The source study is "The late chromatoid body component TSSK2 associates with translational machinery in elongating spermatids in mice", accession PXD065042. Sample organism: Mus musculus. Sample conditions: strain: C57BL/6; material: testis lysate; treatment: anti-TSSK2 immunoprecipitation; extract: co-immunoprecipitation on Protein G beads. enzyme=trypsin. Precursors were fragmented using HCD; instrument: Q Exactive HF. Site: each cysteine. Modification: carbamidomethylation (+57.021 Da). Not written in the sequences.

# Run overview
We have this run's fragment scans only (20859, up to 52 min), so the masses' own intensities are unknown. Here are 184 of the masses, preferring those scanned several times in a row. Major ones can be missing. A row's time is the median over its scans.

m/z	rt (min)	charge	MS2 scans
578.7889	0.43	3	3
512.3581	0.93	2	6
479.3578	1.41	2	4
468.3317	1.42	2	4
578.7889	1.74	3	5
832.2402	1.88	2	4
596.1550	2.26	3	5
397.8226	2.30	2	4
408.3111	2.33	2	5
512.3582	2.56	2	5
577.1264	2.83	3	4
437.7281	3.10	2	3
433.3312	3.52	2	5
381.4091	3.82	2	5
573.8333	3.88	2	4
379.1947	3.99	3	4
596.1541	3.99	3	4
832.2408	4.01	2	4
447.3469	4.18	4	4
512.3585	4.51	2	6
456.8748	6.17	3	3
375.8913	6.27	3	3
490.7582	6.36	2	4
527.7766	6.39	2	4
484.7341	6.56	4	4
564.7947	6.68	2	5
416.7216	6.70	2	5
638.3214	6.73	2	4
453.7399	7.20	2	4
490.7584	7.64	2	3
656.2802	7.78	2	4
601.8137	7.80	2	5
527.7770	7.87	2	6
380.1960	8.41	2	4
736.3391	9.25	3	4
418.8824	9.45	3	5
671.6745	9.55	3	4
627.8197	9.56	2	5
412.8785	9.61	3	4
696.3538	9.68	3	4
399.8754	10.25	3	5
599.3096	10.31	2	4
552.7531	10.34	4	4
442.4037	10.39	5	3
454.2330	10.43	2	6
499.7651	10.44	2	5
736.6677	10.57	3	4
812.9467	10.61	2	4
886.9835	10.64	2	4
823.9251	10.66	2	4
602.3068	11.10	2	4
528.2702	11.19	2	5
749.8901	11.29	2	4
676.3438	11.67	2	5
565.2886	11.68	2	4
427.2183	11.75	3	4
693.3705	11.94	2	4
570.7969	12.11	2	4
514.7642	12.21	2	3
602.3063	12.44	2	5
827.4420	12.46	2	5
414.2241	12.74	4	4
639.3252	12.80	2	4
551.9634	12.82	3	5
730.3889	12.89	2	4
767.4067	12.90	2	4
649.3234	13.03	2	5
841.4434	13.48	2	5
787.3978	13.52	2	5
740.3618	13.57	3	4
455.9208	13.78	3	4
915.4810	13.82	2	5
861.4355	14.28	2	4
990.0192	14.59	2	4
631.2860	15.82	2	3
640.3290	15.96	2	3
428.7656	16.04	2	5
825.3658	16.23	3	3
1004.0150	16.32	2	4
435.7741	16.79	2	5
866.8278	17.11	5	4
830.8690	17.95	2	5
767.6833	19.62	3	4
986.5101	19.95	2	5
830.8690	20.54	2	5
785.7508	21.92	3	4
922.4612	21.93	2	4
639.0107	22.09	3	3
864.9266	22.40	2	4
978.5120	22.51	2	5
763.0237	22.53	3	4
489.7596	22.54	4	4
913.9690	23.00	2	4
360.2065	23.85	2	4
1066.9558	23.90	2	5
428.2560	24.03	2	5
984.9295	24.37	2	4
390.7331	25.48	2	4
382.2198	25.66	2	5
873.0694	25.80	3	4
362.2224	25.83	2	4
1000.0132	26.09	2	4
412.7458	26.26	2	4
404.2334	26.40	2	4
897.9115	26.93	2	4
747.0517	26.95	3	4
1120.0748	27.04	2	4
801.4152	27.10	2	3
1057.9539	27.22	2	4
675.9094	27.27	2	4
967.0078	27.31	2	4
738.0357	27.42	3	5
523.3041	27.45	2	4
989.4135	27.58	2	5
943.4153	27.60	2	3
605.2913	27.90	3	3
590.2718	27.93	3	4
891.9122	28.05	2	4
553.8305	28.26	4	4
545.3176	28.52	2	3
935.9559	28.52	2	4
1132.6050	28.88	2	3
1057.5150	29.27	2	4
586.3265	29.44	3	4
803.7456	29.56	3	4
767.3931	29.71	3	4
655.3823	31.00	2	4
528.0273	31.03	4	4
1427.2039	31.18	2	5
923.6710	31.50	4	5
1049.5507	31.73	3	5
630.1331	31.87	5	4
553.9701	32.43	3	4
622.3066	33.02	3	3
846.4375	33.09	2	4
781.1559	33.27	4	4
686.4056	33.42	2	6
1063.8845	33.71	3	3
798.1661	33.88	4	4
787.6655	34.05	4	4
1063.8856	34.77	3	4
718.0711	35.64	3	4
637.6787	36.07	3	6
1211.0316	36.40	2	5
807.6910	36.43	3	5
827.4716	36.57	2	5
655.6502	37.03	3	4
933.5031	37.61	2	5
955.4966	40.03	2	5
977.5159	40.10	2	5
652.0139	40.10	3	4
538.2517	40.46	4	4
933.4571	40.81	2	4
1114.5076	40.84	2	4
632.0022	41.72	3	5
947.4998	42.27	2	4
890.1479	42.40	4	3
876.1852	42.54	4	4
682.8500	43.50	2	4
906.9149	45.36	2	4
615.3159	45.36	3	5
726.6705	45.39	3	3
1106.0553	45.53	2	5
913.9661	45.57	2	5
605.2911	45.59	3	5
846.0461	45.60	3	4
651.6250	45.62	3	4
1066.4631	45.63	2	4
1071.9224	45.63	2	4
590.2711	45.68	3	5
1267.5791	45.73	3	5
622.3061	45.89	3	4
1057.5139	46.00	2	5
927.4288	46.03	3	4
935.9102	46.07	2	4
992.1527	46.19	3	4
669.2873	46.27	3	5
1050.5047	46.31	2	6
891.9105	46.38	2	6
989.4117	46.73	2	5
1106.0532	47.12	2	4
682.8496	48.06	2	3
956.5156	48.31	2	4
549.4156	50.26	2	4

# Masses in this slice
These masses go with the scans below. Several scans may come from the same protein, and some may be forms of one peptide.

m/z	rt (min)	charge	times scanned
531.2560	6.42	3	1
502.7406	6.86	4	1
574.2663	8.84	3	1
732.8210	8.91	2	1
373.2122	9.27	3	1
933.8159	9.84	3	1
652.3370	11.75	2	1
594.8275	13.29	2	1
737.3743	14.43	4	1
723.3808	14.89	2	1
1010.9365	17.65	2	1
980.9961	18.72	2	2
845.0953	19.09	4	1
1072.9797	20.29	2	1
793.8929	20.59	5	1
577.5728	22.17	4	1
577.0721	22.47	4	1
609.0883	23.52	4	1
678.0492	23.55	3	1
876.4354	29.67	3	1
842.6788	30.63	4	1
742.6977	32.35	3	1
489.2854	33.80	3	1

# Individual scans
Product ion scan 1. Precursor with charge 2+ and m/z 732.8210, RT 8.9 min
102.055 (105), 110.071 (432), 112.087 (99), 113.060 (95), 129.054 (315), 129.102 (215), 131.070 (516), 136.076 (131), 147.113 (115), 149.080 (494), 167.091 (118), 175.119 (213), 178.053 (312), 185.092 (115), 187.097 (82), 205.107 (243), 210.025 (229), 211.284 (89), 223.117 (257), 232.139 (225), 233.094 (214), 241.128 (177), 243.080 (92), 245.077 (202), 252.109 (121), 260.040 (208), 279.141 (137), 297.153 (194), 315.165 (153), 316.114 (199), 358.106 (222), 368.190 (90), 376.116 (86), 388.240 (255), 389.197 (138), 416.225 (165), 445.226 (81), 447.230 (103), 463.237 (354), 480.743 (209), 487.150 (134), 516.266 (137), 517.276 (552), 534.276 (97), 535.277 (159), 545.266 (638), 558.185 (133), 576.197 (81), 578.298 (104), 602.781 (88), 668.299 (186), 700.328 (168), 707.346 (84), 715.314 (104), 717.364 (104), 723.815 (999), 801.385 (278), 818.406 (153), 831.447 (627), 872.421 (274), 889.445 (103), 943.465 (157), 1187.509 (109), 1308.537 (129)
Suggested sequence: EMDEAATAEERGR [firm]
Annotated peaks:
  102.055 a1
  112.087 imm(R-NH3)
  175.119 y1
  232.139 y2
  233.094 a2
  243.080 b2-H2O
  245.077 int DE
  315.165 int AATA
  316.114 int DEA
  358.106 b3-H2O
  376.116 b3
  388.240 y3
  445.226 y8²⁺
  480.743 y9²⁺
  487.150 b4-H2O
  517.276 y4
  545.266 y10²⁺
  558.185 b5-H2O
  576.197 b5
  602.781 y11²⁺
  668.299 y12²⁺
  700.328 y6-NH3
  717.364 y6
  723.815 precursor-H2O²⁺
  801.385 y7-NH3
  818.406 y7
  872.421 y8-NH3
  889.445 y8
  943.465 y9-NH3
  1187.509 y11-NH3

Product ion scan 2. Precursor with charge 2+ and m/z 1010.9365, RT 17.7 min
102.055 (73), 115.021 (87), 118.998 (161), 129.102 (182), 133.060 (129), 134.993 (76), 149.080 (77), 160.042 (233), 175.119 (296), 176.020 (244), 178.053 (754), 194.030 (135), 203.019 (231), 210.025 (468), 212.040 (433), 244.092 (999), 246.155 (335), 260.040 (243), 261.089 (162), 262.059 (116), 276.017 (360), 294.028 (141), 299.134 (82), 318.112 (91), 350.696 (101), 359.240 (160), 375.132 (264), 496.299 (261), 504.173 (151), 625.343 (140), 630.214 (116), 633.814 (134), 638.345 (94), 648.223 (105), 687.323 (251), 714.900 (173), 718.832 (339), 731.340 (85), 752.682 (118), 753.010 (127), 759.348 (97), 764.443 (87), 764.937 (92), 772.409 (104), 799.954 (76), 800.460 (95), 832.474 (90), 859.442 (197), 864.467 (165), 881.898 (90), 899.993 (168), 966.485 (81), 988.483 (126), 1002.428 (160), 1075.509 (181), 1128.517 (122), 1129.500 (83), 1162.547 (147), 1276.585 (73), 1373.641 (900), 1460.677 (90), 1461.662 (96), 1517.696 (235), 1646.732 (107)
Suggested sequence: DQMEGSPNSSESFEHIAR [firm]
Annotated peaks:
  102.055 imm(E)
  175.119 y1
  244.092 b2
  246.155 y2
  261.089 int ME
  299.134 int SPN
  318.112 int MEG
  359.240 y3
  375.132 b3
  496.299 y4
  504.173 b4
  625.343 y5
  630.214 b6-H2O
  648.223 b6
  687.323 y12²⁺
  759.348 y14²⁺
  772.409 y6
  859.442 y7
  988.483 y8
  1002.428 precursor-NH3²⁺
  1075.509 y9
  1162.547 y10
  1276.585 y11
  1373.641 y12
  1460.677 y13
  1517.696 y14
  1646.732 y15

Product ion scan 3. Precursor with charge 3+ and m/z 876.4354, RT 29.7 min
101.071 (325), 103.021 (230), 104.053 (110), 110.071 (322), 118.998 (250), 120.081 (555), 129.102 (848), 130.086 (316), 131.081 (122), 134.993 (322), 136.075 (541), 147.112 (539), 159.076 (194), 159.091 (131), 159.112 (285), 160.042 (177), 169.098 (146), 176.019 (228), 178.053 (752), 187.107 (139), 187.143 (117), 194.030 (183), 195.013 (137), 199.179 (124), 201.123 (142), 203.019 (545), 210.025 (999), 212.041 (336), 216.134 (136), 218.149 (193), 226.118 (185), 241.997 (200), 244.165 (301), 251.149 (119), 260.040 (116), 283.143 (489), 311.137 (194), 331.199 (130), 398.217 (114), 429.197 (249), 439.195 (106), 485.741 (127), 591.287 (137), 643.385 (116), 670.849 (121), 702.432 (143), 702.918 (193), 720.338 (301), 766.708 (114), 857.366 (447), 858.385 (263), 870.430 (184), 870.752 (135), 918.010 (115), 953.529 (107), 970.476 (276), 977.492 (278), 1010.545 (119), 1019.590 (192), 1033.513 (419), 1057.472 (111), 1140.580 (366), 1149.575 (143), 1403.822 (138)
Suggested sequence: SASTSKPEFEFSRLDFPELQSPK [tentative]
Annotated peaks:
  101.071 imm(Q)
  120.081 imm(F)
  129.102 y1-H2O
  130.086 y1-NH3
  131.081 a2
  147.112 y1
  159.076 b2
  244.165 y2
  331.199 y3
  870.430 precursor-H2O³⁺
  870.752 precursor-NH3³⁺
  1033.513 y17²⁺

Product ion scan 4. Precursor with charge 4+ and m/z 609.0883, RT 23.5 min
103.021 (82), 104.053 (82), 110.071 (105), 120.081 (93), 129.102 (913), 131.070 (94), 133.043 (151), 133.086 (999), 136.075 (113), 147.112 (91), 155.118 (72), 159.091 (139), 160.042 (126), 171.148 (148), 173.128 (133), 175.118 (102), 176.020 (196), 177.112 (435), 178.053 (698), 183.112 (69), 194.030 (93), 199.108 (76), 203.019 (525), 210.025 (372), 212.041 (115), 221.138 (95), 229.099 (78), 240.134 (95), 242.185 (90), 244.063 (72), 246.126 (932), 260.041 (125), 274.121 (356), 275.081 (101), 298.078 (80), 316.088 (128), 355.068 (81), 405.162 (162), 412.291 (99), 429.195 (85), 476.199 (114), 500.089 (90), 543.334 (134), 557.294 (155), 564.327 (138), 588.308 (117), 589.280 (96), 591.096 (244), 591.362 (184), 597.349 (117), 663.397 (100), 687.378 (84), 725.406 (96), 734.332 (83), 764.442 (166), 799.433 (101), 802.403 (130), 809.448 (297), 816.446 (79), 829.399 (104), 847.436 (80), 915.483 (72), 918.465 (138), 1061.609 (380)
Suggested sequence: CLMALKVPTTEKPTVTVNFRK [firm]
Annotated peaks:
  104.053 imm(M)
  120.081 imm(F)
  129.102 y1-H2O
  133.043 a1
  147.112 y1
  246.126 a2
  274.121 b2
  405.162 b3
  412.291 int ALKV
  429.195 int PTTE
  476.199 b4
  557.294 int PTTEK
  564.327 y4
  589.280 b5
  663.397 y5
  764.442 y6
  809.448 y14²⁺
  816.446 b7
  1061.609 y9

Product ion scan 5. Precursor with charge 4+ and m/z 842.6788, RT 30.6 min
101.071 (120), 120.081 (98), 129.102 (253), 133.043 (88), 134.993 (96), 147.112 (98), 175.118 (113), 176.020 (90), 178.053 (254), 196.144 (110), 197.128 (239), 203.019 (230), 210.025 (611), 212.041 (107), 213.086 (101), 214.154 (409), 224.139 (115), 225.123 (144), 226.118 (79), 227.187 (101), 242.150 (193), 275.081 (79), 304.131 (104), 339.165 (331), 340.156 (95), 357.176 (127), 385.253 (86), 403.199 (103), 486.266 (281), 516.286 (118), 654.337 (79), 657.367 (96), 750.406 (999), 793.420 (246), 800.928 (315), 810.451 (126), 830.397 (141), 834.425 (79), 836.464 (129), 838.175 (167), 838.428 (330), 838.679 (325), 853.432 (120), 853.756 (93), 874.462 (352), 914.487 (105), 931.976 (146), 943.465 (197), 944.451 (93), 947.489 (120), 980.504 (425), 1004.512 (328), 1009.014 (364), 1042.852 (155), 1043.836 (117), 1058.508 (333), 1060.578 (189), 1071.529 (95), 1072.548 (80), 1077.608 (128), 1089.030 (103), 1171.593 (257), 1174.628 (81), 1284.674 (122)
Suggested sequence: QLDPSRLPGINCGPDFTPSFANLGRPALSNR [good]
Annotated peaks:
  101.071 a1
  120.081 imm(F)
  133.043 imm(C(cam))
  175.118 y1
  213.086 int DP
  214.154 a2
  224.139 b2-H2O
  225.123 b2-NH3
  242.150 b2
  275.081 int NC
  339.165 b3-H2O
  357.176 b3
  403.199 int PSFA
  657.367 y6
  750.406 y14²⁺
  793.420 b7-NH3
  800.928 y15²⁺
  810.451 b7
  838.175 precursor-H2O⁴⁺
  838.428 precursor-NH3⁴⁺
  838.679 precursor-NH3⁴⁺ iso1
  853.432 y24³⁺
  874.462 y16²⁺
  931.976 y17²⁺
  947.489 b9-NH3
  980.504 y18²⁺
  1004.512 y28³⁺
  1009.014 y19²⁺
  1042.852 y29³⁺
  1060.578 b10-NH3
  1077.608 b10
  1089.030 y20²⁺
  1174.628 b11-NH3

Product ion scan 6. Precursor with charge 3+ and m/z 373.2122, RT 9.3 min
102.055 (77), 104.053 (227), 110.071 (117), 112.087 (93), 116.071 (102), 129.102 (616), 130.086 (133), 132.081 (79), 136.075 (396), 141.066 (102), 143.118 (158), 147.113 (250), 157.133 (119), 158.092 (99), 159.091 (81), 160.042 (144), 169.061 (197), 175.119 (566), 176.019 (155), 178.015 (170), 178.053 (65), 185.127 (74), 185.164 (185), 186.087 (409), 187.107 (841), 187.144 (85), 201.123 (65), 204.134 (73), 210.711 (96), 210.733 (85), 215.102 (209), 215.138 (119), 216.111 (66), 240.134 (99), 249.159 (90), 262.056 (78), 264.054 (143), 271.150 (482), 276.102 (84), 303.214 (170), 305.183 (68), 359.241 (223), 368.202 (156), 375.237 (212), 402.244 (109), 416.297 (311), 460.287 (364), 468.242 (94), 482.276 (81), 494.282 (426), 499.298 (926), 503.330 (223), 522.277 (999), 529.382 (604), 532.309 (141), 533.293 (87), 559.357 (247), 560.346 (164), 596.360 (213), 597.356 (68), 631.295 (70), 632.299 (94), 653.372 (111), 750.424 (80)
Suggested sequence: RGGPPGPPINR [firm]
Annotated peaks:
  112.087 imm(R-NH3)
  158.092 y1-NH3
  175.119 y1
  271.150 b3
  368.202 b4
  402.244 y3
  482.276 y4-NH3
  494.282 a6
  499.298 y4
  522.277 b6
  653.372 y6
  750.424 y7

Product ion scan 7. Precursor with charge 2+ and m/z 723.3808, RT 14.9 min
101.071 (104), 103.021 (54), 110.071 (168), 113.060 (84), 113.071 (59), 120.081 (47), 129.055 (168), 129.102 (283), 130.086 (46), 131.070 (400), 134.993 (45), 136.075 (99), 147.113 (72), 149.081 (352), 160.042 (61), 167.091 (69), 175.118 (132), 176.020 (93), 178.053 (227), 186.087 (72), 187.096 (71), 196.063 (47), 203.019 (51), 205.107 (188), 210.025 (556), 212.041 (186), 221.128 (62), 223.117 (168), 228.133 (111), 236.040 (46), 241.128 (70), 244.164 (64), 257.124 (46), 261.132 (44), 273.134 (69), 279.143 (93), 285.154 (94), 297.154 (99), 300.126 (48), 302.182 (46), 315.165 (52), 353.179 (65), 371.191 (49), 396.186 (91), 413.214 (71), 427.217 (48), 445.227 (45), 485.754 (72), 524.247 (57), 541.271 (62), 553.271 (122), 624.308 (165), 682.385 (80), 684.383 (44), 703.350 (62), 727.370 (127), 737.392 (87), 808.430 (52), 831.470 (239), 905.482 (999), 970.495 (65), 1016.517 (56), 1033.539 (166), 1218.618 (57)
Suggested sequence: LNGQQPALASQYR [firm]
Annotated peaks:
  101.071 imm(Q)
  136.075 imm(Y)
  175.118 y1
  228.133 b2
  285.154 b3
  297.154 int QPA
  396.186 b4-NH3
  413.214 b4
  524.247 b5-NH3
  541.271 b5
  553.271 y4
  624.308 y5
  737.392 y6
  808.430 y7
  905.482 y8
  1016.517 y9-NH3
  1033.539 y9
  1218.618 y11

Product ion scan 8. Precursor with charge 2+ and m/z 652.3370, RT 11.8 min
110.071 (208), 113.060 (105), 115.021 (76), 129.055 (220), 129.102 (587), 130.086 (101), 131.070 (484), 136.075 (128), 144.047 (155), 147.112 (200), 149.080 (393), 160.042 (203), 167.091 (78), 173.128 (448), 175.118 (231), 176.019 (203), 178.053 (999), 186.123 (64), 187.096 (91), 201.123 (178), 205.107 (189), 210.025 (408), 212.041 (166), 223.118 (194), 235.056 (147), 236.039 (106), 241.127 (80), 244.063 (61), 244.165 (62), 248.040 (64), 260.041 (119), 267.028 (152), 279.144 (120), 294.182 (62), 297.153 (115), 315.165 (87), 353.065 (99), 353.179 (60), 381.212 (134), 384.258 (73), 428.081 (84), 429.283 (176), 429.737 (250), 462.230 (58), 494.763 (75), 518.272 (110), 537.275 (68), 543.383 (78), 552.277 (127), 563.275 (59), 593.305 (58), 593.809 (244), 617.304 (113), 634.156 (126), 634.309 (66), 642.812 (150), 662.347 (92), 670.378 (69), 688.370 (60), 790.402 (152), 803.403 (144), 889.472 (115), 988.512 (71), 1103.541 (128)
Suggested sequence: SLDGKDAVHSFK [firm]
Annotated peaks:
  110.071 imm(H)
  129.102 y1-H2O
  130.086 y1-NH3
  147.112 y1
  173.128 a2
  201.123 b2
  294.182 y2
  315.165 int KDA
  381.212 y3
  462.230 b9²⁺
  494.763 y9²⁺
  518.272 y4
  552.277 y10²⁺
  688.370 y6
  803.403 y7
  988.512 y9
  1103.541 y10

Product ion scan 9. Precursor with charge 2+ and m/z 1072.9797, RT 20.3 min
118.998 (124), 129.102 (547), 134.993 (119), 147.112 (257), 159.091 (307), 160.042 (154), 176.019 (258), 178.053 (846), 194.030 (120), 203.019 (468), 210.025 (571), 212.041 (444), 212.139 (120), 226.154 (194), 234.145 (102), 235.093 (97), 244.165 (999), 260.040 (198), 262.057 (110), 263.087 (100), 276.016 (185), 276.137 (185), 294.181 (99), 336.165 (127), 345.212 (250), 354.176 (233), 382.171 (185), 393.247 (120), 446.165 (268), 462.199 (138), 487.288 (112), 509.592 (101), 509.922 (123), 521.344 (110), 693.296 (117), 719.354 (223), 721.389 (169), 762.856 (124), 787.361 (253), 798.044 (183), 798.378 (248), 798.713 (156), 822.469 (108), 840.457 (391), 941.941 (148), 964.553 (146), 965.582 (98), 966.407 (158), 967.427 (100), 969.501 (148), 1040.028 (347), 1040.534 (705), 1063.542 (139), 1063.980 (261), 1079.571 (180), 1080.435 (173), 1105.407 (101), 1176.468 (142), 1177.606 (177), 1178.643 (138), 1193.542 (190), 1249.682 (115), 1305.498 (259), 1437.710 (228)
Suggested sequence: MMWGSDPYHAEPQQAATPK [firm]
Annotated peaks:
  129.102 y1-H2O
  147.112 y1
  159.091 imm(W)
  226.154 y2-H2O
  235.093 a2
  244.165 y2
  263.087 b2
  345.212 y3
  354.176 int PQQ
  446.165 int WGSD
  487.288 y5
  719.354 y13²⁺
  840.457 y8
  941.941 y17²⁺
  969.501 y9
  1040.534 y10
  1063.980 precursor-H2O²⁺
  1105.407 b9
  1176.468 b10
  1177.606 y11
  1305.498 b11
  1437.710 y13

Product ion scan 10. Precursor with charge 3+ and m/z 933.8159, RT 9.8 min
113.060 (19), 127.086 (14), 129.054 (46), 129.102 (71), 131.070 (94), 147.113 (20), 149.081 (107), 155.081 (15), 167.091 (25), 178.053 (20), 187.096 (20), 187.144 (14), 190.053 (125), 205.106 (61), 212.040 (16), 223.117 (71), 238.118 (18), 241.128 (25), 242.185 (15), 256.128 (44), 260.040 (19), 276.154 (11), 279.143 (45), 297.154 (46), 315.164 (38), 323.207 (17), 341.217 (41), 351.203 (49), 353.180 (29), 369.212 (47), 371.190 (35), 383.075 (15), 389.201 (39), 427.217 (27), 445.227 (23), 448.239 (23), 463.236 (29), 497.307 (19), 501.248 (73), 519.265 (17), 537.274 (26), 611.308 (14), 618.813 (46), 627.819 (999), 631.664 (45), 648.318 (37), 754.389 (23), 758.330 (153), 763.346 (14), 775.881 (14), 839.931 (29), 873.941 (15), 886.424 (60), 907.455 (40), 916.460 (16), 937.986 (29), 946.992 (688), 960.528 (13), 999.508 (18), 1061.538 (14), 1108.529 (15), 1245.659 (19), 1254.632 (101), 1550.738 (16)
Suggested sequence: no peptide assigned

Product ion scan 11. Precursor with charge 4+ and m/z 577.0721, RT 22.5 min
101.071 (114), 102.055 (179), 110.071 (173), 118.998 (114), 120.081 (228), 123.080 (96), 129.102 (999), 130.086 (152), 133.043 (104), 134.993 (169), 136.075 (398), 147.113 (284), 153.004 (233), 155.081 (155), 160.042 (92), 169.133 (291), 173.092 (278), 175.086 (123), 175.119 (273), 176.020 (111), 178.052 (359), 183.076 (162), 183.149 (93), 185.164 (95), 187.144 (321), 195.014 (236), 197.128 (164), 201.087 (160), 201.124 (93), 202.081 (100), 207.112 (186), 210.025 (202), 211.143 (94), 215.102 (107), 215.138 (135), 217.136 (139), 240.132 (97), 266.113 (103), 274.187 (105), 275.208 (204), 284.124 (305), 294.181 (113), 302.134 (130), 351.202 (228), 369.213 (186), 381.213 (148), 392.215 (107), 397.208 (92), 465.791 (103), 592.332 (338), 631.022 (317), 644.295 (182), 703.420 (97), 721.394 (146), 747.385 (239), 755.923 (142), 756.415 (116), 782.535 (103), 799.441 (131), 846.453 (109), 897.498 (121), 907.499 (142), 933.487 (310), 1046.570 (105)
Suggested sequence: EATLPPVSPPKAALSVDEVEKK [firm]
Annotated peaks:
  102.055 a1
  129.102 y1-H2O
  130.086 y1-NH3
  147.113 y1
  173.092 a2
  183.076 b2-H2O
  201.087 b2
  275.208 y2
  284.124 b3-H2O
  294.181 int PPV
  302.134 b3
  381.213 int PPVS
  397.208 b4-H2O
  631.022 y18³⁺
  747.385 y6
  755.923 y14²⁺
  799.441 y15²⁺
  846.453 y7
  897.498 y17²⁺
  933.487 y8
  1046.570 y9

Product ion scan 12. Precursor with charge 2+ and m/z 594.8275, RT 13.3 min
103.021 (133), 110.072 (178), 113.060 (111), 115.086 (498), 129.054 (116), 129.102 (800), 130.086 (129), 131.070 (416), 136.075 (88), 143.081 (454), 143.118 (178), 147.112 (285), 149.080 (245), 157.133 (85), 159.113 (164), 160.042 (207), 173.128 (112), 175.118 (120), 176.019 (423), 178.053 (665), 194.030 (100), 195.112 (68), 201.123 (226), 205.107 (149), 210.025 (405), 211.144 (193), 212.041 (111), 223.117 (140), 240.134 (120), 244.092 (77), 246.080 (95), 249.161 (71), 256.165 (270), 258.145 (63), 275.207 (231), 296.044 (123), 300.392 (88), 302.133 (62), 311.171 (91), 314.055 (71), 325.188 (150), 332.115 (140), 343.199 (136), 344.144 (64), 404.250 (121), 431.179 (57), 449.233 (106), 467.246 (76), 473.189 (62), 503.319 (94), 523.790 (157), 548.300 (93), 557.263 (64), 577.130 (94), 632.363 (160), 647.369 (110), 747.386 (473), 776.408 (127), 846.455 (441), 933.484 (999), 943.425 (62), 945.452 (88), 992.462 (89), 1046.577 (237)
Relative to scan 11, the neutral mass is about 1116.62 Da lighter. The peaks in common include scan 11's y1, y2, y6, y7, y8 and y9.
Suggested sequence: AALSVDEVEKK [firm]
Annotated peaks:
  115.086 a2
  129.102 y1-H2O
  130.086 y1-NH3
  143.081 b2
  147.112 y1
  256.165 b3
  275.207 y2
  302.133 int SVD
  325.188 b4-H2O
  343.199 b4
  344.144 int VDE
  404.250 y3
  431.179 int SVDE
  467.246 y8²⁺
  473.189 int DEVE
  503.319 y4
  523.790 y9²⁺
  632.363 y5
  747.386 y6
  846.455 y7
  933.484 y8
  1046.577 y9

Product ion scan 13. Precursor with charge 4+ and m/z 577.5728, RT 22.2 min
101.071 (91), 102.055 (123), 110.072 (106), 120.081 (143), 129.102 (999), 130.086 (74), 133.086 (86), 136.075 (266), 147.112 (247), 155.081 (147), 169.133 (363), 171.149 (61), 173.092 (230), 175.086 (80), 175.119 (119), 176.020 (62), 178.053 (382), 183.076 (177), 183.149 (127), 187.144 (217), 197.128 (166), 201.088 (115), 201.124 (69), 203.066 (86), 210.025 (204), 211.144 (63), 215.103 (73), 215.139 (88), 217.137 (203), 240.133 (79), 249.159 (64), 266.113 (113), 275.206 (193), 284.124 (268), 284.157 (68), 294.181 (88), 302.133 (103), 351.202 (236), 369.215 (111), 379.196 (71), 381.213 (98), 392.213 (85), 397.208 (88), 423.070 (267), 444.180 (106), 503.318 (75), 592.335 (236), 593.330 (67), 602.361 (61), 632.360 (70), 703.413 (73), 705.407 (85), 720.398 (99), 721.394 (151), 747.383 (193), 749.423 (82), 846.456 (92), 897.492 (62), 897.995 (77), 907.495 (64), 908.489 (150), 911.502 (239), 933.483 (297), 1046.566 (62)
Suggested sequence: EATLPPVSPPKAALSVDEVEKK as its M+2 isotope [firm]
Annotated peaks:
  102.055 a1
  129.102 y1-H2O
  130.086 y1-NH3
  147.112 y1
  173.092 a2
  183.076 b2-H2O
  201.088 b2
  275.206 y2
  284.124 b3-H2O
  284.157 int PVS
  294.181 int PPV
  302.133 b3
  381.213 int PPVS
  397.208 b4-H2O
  503.318 y4
  632.360 y5
  720.398 b21³⁺
  721.394 b15-H2O²⁺
  747.383 y6
  846.456 y7
  897.492 y17²⁺
  897.995 y17²⁺ iso1
  933.483 y8
  1046.566 y9

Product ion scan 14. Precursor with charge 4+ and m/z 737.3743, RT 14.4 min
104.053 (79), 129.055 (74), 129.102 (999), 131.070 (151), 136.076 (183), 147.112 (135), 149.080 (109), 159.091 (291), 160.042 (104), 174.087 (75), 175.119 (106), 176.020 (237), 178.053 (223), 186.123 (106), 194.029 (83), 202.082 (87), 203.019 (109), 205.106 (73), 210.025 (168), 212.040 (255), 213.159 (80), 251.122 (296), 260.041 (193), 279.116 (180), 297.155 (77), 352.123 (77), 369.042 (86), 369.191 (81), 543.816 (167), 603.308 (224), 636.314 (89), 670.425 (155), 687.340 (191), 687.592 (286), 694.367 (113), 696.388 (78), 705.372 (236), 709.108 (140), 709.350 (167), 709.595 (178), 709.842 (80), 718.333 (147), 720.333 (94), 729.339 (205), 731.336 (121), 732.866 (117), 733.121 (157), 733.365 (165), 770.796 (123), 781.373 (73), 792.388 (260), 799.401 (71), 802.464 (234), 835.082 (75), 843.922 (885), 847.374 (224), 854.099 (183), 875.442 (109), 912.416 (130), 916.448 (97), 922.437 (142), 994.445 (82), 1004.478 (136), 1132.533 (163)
Suggested sequence: LSWGKGSSGGSGAKPSDTASEATRPATLNR [good]
Annotated peaks:
  159.091 imm(W)
  175.119 y1
  202.082 int SGG
  369.191 b3-H2O
  687.340 y28⁴⁺
  687.592 y28⁴⁺ iso1
  694.367 y13²⁺
  732.866 precursor-H2O⁴⁺
  733.121 precursor-NH3⁴⁺
  733.365 precursor-NH3⁴⁺ iso1
  792.388 y25³⁺
  835.082 y26³⁺
  843.922 y16²⁺
  854.099 y27³⁺
  1004.478 b11
  1132.533 b13

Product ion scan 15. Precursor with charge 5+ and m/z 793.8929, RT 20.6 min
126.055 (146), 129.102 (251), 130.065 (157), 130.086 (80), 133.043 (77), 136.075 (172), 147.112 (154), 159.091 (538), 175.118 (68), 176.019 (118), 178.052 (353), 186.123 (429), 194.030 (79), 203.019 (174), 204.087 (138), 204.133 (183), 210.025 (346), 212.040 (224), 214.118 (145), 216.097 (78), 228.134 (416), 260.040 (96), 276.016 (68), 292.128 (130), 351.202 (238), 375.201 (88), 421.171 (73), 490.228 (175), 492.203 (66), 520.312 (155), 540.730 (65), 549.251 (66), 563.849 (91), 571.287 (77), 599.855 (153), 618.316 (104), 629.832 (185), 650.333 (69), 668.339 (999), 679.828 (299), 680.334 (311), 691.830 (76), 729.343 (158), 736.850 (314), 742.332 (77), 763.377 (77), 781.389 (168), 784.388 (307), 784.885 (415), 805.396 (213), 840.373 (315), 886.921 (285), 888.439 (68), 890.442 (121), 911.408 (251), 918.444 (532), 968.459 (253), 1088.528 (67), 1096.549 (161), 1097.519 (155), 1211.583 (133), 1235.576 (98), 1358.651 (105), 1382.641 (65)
Suggested sequence: unknown
Some peaks fit a peptide that may have been co-isolated: INFDKYHPGYFGK, charge 2, m/z 793.39; its peaks: y1 147.112, y2 204.133, b2 228.134, y3 351.202, b3 375.201, b4 490.228, y5 571.287, y6 668.339, b6 781.389, y7 805.396, b7 918.444, y8 968.459, y10 1211.583, y11 1358.651

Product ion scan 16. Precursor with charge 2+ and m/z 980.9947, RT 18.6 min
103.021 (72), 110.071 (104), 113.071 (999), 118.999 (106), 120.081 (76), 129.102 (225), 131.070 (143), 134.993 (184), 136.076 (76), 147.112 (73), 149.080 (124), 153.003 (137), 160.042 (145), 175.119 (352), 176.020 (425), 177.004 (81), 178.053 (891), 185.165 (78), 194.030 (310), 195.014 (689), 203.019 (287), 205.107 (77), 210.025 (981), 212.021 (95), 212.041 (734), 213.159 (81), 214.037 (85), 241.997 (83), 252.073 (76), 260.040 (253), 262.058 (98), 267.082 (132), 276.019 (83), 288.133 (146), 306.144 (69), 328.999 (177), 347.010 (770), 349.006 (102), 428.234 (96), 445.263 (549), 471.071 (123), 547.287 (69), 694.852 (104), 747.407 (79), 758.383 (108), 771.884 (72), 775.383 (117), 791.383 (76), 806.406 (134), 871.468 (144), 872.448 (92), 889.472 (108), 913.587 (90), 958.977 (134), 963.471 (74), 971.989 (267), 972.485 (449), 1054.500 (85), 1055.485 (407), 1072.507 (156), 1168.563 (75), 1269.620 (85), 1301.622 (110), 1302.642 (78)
Suggested sequence: FSALQQTLPAENTDNRR [good]
Annotated peaks:
  120.081 imm(F)
  175.119 y1
  288.133 b3-H2O
  306.144 b3
  428.234 y3-NH3
  445.263 y3
  547.287 b5
  758.383 b7-H2O
  771.884 y13²⁺
  775.383 y6
  871.468 b8-H2O
  872.448 b8-NH3
  889.472 b8
  971.989 precursor-H2O²⁺
  972.485 precursor-NH3²⁺
  1054.500 y9-H2O
  1055.485 y9-NH3
  1072.507 y9
  1168.563 y10-NH3
  1269.620 y11-NH3

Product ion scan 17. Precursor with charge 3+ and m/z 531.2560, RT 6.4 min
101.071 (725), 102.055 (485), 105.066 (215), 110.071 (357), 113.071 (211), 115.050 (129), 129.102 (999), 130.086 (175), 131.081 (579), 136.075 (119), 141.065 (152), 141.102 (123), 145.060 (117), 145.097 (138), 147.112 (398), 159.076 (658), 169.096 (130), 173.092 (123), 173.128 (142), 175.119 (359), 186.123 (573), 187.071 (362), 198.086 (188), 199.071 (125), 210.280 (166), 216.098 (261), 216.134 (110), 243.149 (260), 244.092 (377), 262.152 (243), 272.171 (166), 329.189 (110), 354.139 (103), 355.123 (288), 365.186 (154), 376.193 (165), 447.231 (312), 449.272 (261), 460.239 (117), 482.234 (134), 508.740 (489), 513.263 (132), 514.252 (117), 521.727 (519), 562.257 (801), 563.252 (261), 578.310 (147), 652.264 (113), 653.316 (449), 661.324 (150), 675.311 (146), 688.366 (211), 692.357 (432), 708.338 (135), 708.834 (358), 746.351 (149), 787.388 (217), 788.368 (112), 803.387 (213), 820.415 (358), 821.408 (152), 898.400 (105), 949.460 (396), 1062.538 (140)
Suggested sequence: ASQGGELEQNESSKK [firm]
Annotated peaks:
  101.071 imm(Q)
  102.055 imm(E)
  129.102 y1-H2O
  130.086 y1-NH3
  131.081 a2
  141.065 b2-H2O
  147.112 y1
  159.076 b2
  216.134 y4-H2O²⁺
  244.092 int GGE
  449.272 y4
  578.310 y5
  653.316 y12²⁺
  692.357 y6
  708.338 y13-H2O²⁺
  708.834 y13-NH3²⁺
  803.387 y7-NH3
  820.415 y7
  949.460 y8
  1062.538 y9

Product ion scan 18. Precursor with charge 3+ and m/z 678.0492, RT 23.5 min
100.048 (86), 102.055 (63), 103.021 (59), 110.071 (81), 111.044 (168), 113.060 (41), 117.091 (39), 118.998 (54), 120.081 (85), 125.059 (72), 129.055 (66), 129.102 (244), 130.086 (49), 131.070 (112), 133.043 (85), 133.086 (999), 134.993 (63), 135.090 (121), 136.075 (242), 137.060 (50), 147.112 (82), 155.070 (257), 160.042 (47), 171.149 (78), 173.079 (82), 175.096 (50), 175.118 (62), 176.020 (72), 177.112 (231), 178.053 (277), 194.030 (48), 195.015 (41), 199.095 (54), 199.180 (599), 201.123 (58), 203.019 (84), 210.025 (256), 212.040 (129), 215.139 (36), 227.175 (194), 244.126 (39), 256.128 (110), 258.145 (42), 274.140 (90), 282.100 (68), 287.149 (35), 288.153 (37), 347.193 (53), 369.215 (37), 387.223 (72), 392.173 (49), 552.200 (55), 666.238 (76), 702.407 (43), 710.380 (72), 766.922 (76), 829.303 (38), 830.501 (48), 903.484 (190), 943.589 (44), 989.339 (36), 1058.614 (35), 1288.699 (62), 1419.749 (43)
Suggested sequence: IISSVIMTEDIKLNKAEK [firm]
Annotated peaks:
  102.055 imm(E)
  129.102 y1-H2O
  130.086 y1-NH3
  147.112 y1
  199.180 a2
  227.175 b2
  256.128 int SSV-H2O
  258.145 y2-H2O
  274.140 int SSV
  288.153 int ISS
  347.193 y3
  387.223 int ISSV
  702.407 y6
  710.380 y12²⁺
  766.922 y13²⁺
  830.501 y7
  903.484 y16²⁺
  943.589 y8
  1058.614 y9
  1288.699 y11
  1419.749 y12

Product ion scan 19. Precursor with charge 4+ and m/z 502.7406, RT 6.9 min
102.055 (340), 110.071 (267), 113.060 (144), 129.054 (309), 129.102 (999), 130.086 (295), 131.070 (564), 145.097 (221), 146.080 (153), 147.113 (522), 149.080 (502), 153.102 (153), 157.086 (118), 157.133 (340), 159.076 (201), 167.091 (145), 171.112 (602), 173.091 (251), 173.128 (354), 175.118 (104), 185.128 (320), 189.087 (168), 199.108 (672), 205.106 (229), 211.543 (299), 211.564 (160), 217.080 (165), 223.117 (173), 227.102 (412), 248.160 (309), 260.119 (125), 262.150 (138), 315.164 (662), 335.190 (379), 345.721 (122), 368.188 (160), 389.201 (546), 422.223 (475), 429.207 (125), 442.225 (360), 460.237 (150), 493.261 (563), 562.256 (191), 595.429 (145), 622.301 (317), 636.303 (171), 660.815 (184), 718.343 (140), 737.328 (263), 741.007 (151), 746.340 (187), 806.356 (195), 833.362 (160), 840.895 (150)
Suggested sequence: TPESTENRKEVDEASSTK [firm]
Annotated peaks:
  102.055 imm(E)
  129.102 y1-H2O
  130.086 y1-NH3
  147.113 y1
  171.112 a2
  199.108 b2
  248.160 y2
  335.190 y3
  422.223 y4
  493.261 y5
  622.301 y6
  636.303 b11²⁺
  737.328 y7
  840.895 y15²⁺

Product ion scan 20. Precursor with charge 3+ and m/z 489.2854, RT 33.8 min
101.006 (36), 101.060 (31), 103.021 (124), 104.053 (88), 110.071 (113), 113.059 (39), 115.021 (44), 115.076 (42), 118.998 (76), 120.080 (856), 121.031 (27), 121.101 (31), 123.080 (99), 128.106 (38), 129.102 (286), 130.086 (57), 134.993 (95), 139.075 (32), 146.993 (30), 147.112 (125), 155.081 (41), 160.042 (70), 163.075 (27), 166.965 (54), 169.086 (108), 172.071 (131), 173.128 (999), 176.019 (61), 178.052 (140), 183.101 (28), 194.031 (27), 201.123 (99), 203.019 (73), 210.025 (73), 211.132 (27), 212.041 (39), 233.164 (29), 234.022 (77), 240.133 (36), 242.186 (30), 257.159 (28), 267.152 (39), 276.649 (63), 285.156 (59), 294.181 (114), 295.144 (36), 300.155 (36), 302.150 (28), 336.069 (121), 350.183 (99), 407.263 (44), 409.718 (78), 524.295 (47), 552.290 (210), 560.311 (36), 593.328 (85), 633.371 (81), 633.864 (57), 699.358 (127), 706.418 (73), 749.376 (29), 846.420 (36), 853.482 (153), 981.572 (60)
Suggested sequence: SIGNIKFIGELFK [tentative]; SLGNIKFIGELFK [tentative]
The sequence fits with Ile and with Leu.
Annotated peaks (best match):
  120.080 imm(F)
  129.102 y1-H2O
  130.086 y1-NH3
  147.112 y1
  172.071 int GN
  173.128 a2
  201.123 b2
  240.133 b3-H2O
  242.186 int IK
  285.156 int IGN
  294.181 y2
  300.155 int IGE
  407.263 y3
  593.328 y5
  633.371 y11²⁺
  706.418 y6
  853.482 y7
  981.572 y8

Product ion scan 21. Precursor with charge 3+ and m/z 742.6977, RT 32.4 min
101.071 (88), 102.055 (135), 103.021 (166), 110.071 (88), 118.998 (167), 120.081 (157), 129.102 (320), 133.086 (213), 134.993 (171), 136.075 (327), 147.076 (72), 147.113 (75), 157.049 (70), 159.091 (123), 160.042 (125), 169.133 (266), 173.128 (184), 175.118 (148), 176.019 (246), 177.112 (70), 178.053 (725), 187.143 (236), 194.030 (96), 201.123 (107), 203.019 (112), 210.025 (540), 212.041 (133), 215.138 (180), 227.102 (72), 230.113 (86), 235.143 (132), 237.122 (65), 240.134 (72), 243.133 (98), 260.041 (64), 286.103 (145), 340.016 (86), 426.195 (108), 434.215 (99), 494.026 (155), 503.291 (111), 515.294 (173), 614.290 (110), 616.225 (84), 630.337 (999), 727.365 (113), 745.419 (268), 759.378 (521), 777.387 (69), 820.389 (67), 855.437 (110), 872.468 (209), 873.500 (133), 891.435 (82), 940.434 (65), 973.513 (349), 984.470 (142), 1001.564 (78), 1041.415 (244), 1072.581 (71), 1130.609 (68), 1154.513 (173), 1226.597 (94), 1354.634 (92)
Suggested sequence: AAGPEPEMEELVTIEPVCVR [good]
Annotated peaks:
  102.055 imm(E)
  175.118 y1
  426.195 b5
  434.215 y3
  616.225 int PEMEE
  630.337 y5
  759.378 y6
  855.437 y7-NH3
  872.468 y7
  973.513 y8
  1041.415 b10
  1072.581 y9
  1154.513 b11
  1354.634 b13
Another precursor seems to contribute: RQEAELQELEQKLEAGLSR, charge 3, m/z 743.06; its peaks: y5 503.291, b5 614.290, y7 745.419, b8 984.470, y9 1001.564, y10 1130.609, b10 1226.597

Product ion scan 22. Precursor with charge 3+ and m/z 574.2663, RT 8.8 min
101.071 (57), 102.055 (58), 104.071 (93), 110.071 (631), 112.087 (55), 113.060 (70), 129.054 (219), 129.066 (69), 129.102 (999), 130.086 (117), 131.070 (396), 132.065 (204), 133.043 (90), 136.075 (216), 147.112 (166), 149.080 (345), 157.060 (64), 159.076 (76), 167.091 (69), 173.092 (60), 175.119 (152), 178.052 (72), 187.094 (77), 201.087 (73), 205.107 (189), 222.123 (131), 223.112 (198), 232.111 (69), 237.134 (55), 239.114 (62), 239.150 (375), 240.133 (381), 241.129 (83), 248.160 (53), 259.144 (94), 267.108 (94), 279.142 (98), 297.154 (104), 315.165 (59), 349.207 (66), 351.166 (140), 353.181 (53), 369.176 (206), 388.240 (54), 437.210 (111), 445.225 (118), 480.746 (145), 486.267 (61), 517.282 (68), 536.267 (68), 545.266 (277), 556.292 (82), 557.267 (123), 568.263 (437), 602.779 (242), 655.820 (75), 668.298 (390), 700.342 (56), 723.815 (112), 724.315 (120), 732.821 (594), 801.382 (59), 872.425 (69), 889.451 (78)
Relative to scan 1, this peptide measures about 256.15 Da heavier. The peaks in common include scan 1's y3, y4, y8, y8²⁺, y9²⁺, y10²⁺, y11²⁺ and y12²⁺.
Suggested sequence: QKEMDEAATAEERGR [firm]
Annotated peaks:
  101.071 a1
  102.055 imm(E)
  112.087 imm(R-NH3)
  173.092 int AT
  175.119 y1
  201.087 int EA
  239.150 b2-H2O
  240.133 b2-NH3
  259.144 y4²⁺
  315.165 int AATA
  369.176 b3-NH3
  388.240 y3
  445.225 y8²⁺
  480.746 y9²⁺
  517.282 y4
  545.266 y10²⁺
  568.263 precursor-H2O³⁺
  602.779 y11²⁺
  668.298 y12²⁺
  700.342 y6-NH3
  723.815 y13-H2O²⁺
  724.315 y13-H2O²⁺ iso1
  732.821 y13²⁺
  801.382 y7-NH3
  872.425 y8-NH3
  889.451 y8

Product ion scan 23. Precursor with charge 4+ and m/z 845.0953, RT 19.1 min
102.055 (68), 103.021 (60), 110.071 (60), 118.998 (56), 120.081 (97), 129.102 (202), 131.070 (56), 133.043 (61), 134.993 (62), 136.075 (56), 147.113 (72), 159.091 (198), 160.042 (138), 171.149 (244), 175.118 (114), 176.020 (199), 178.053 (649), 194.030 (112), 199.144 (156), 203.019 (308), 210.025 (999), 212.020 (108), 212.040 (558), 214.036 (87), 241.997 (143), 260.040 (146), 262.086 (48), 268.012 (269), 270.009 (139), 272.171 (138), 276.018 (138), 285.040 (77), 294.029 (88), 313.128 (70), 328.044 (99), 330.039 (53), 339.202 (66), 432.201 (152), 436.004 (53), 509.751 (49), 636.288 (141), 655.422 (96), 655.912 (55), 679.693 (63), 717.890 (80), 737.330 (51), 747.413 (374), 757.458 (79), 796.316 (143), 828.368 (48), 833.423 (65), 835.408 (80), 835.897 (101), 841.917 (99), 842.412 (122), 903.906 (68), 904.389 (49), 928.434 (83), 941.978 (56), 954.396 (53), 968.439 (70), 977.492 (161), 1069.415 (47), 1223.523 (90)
Suggested sequence: AAGRDGDRVCGPSSSFGEEDEEDSACGFCPR [good]
Annotated peaks:
  102.055 imm(E)
  120.081 imm(F)
  133.043 imm(C(cam))
  175.118 y1
  272.171 y2
  432.201 y3
  636.288 y5
  737.330 b15²⁺
  796.316 y6
  903.906 b18²⁺
  954.396 y8
  1069.415 y9

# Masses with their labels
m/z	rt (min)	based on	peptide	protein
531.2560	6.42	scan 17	ASQGGELEQNESSKK	Secisbp2
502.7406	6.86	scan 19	TPESTENRKEVDEASSTK	Prrc2c
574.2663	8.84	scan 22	QKEMDEAATAEERGR	Eif4g1
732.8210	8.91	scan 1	EMDEAATAEERGR	Eif4g1
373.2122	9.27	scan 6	RGGPPGPPINR	Eif4g1
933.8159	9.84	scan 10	not assigned	-
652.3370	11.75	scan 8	SLDGKDAVHSFK	Ddhd1
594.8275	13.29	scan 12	AALSVDEVEKK	Eif4g1
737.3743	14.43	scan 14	LSWGKGSSGGSGAKPSDTASEATRPATLNR	Eif4g1
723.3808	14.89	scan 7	LNGQQPALASQYR	Prrc2c
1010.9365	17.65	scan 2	DQMEGSPNSSESFEHIAR	Prrc2c
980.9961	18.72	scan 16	FSALQQTLPAENTDNRR	Eif4g1
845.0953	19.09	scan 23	AAGRDGDRVCGPSSSFGEEDEEDSACGFCPR	Ddhd1
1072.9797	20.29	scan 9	MMWGSDPYHAEPQQAATPK	Prrc2c
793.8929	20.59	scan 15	not assigned	-
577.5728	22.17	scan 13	EATLPPVSPPKAALSVDEVEKK as its M+2 isotope	Eif4g1
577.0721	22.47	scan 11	EATLPPVSPPKAALSVDEVEKK	Eif4g1
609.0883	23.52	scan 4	CLMALKVPTTEKPTVTVNFRK	Eif4g1
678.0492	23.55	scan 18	IISSVIMTEDIKLNKAEK	Eif4g1
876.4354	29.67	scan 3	SASTSKPEFEFSRLDFPELQSPK (uncertain)	Secisbp2, if the peptide is right
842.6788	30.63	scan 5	QLDPSRLPGINCGPDFTPSFANLGRPALSNR	Eif4g1
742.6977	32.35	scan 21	AAGPEPEMEELVTIEPVCVR	Ddhd1
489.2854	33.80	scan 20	SIGNIKFIGELFK (I or L uncertain)	Eif4g1 (or a close relative)

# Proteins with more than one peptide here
- Scans 1, 4, 5, 6, 11, 12, 13, 14, 16, 18, 20 and 22: 11 peptides of Eukaryotic translation initiation factor 4 gamma 1 (Eif4g1, Q6NZJ6). These scans cover residues 655-685, 719-736, 825-845, 869-883, 899-911, 1036-1046, 1095-1141 and 1224-1245 of its 1600 residues. 1 of the peptides could also come from a close relative.
- Scans 2, 7, 9 and 19: 4 peptides of Protein PRRC2C (Prrc2c, Q3TLH4). These scans cover residues 231-243, 358-375, 750-767 and 781-799 of its 2846 residues.
- Scans 8, 21 and 23: 3 peptides of Phosphatidic acid-preferring phospholipase A1 variant 2 (Ddhd1, Q2XP45). These scans cover residues 194-244 and 316-327 of its 884 residues.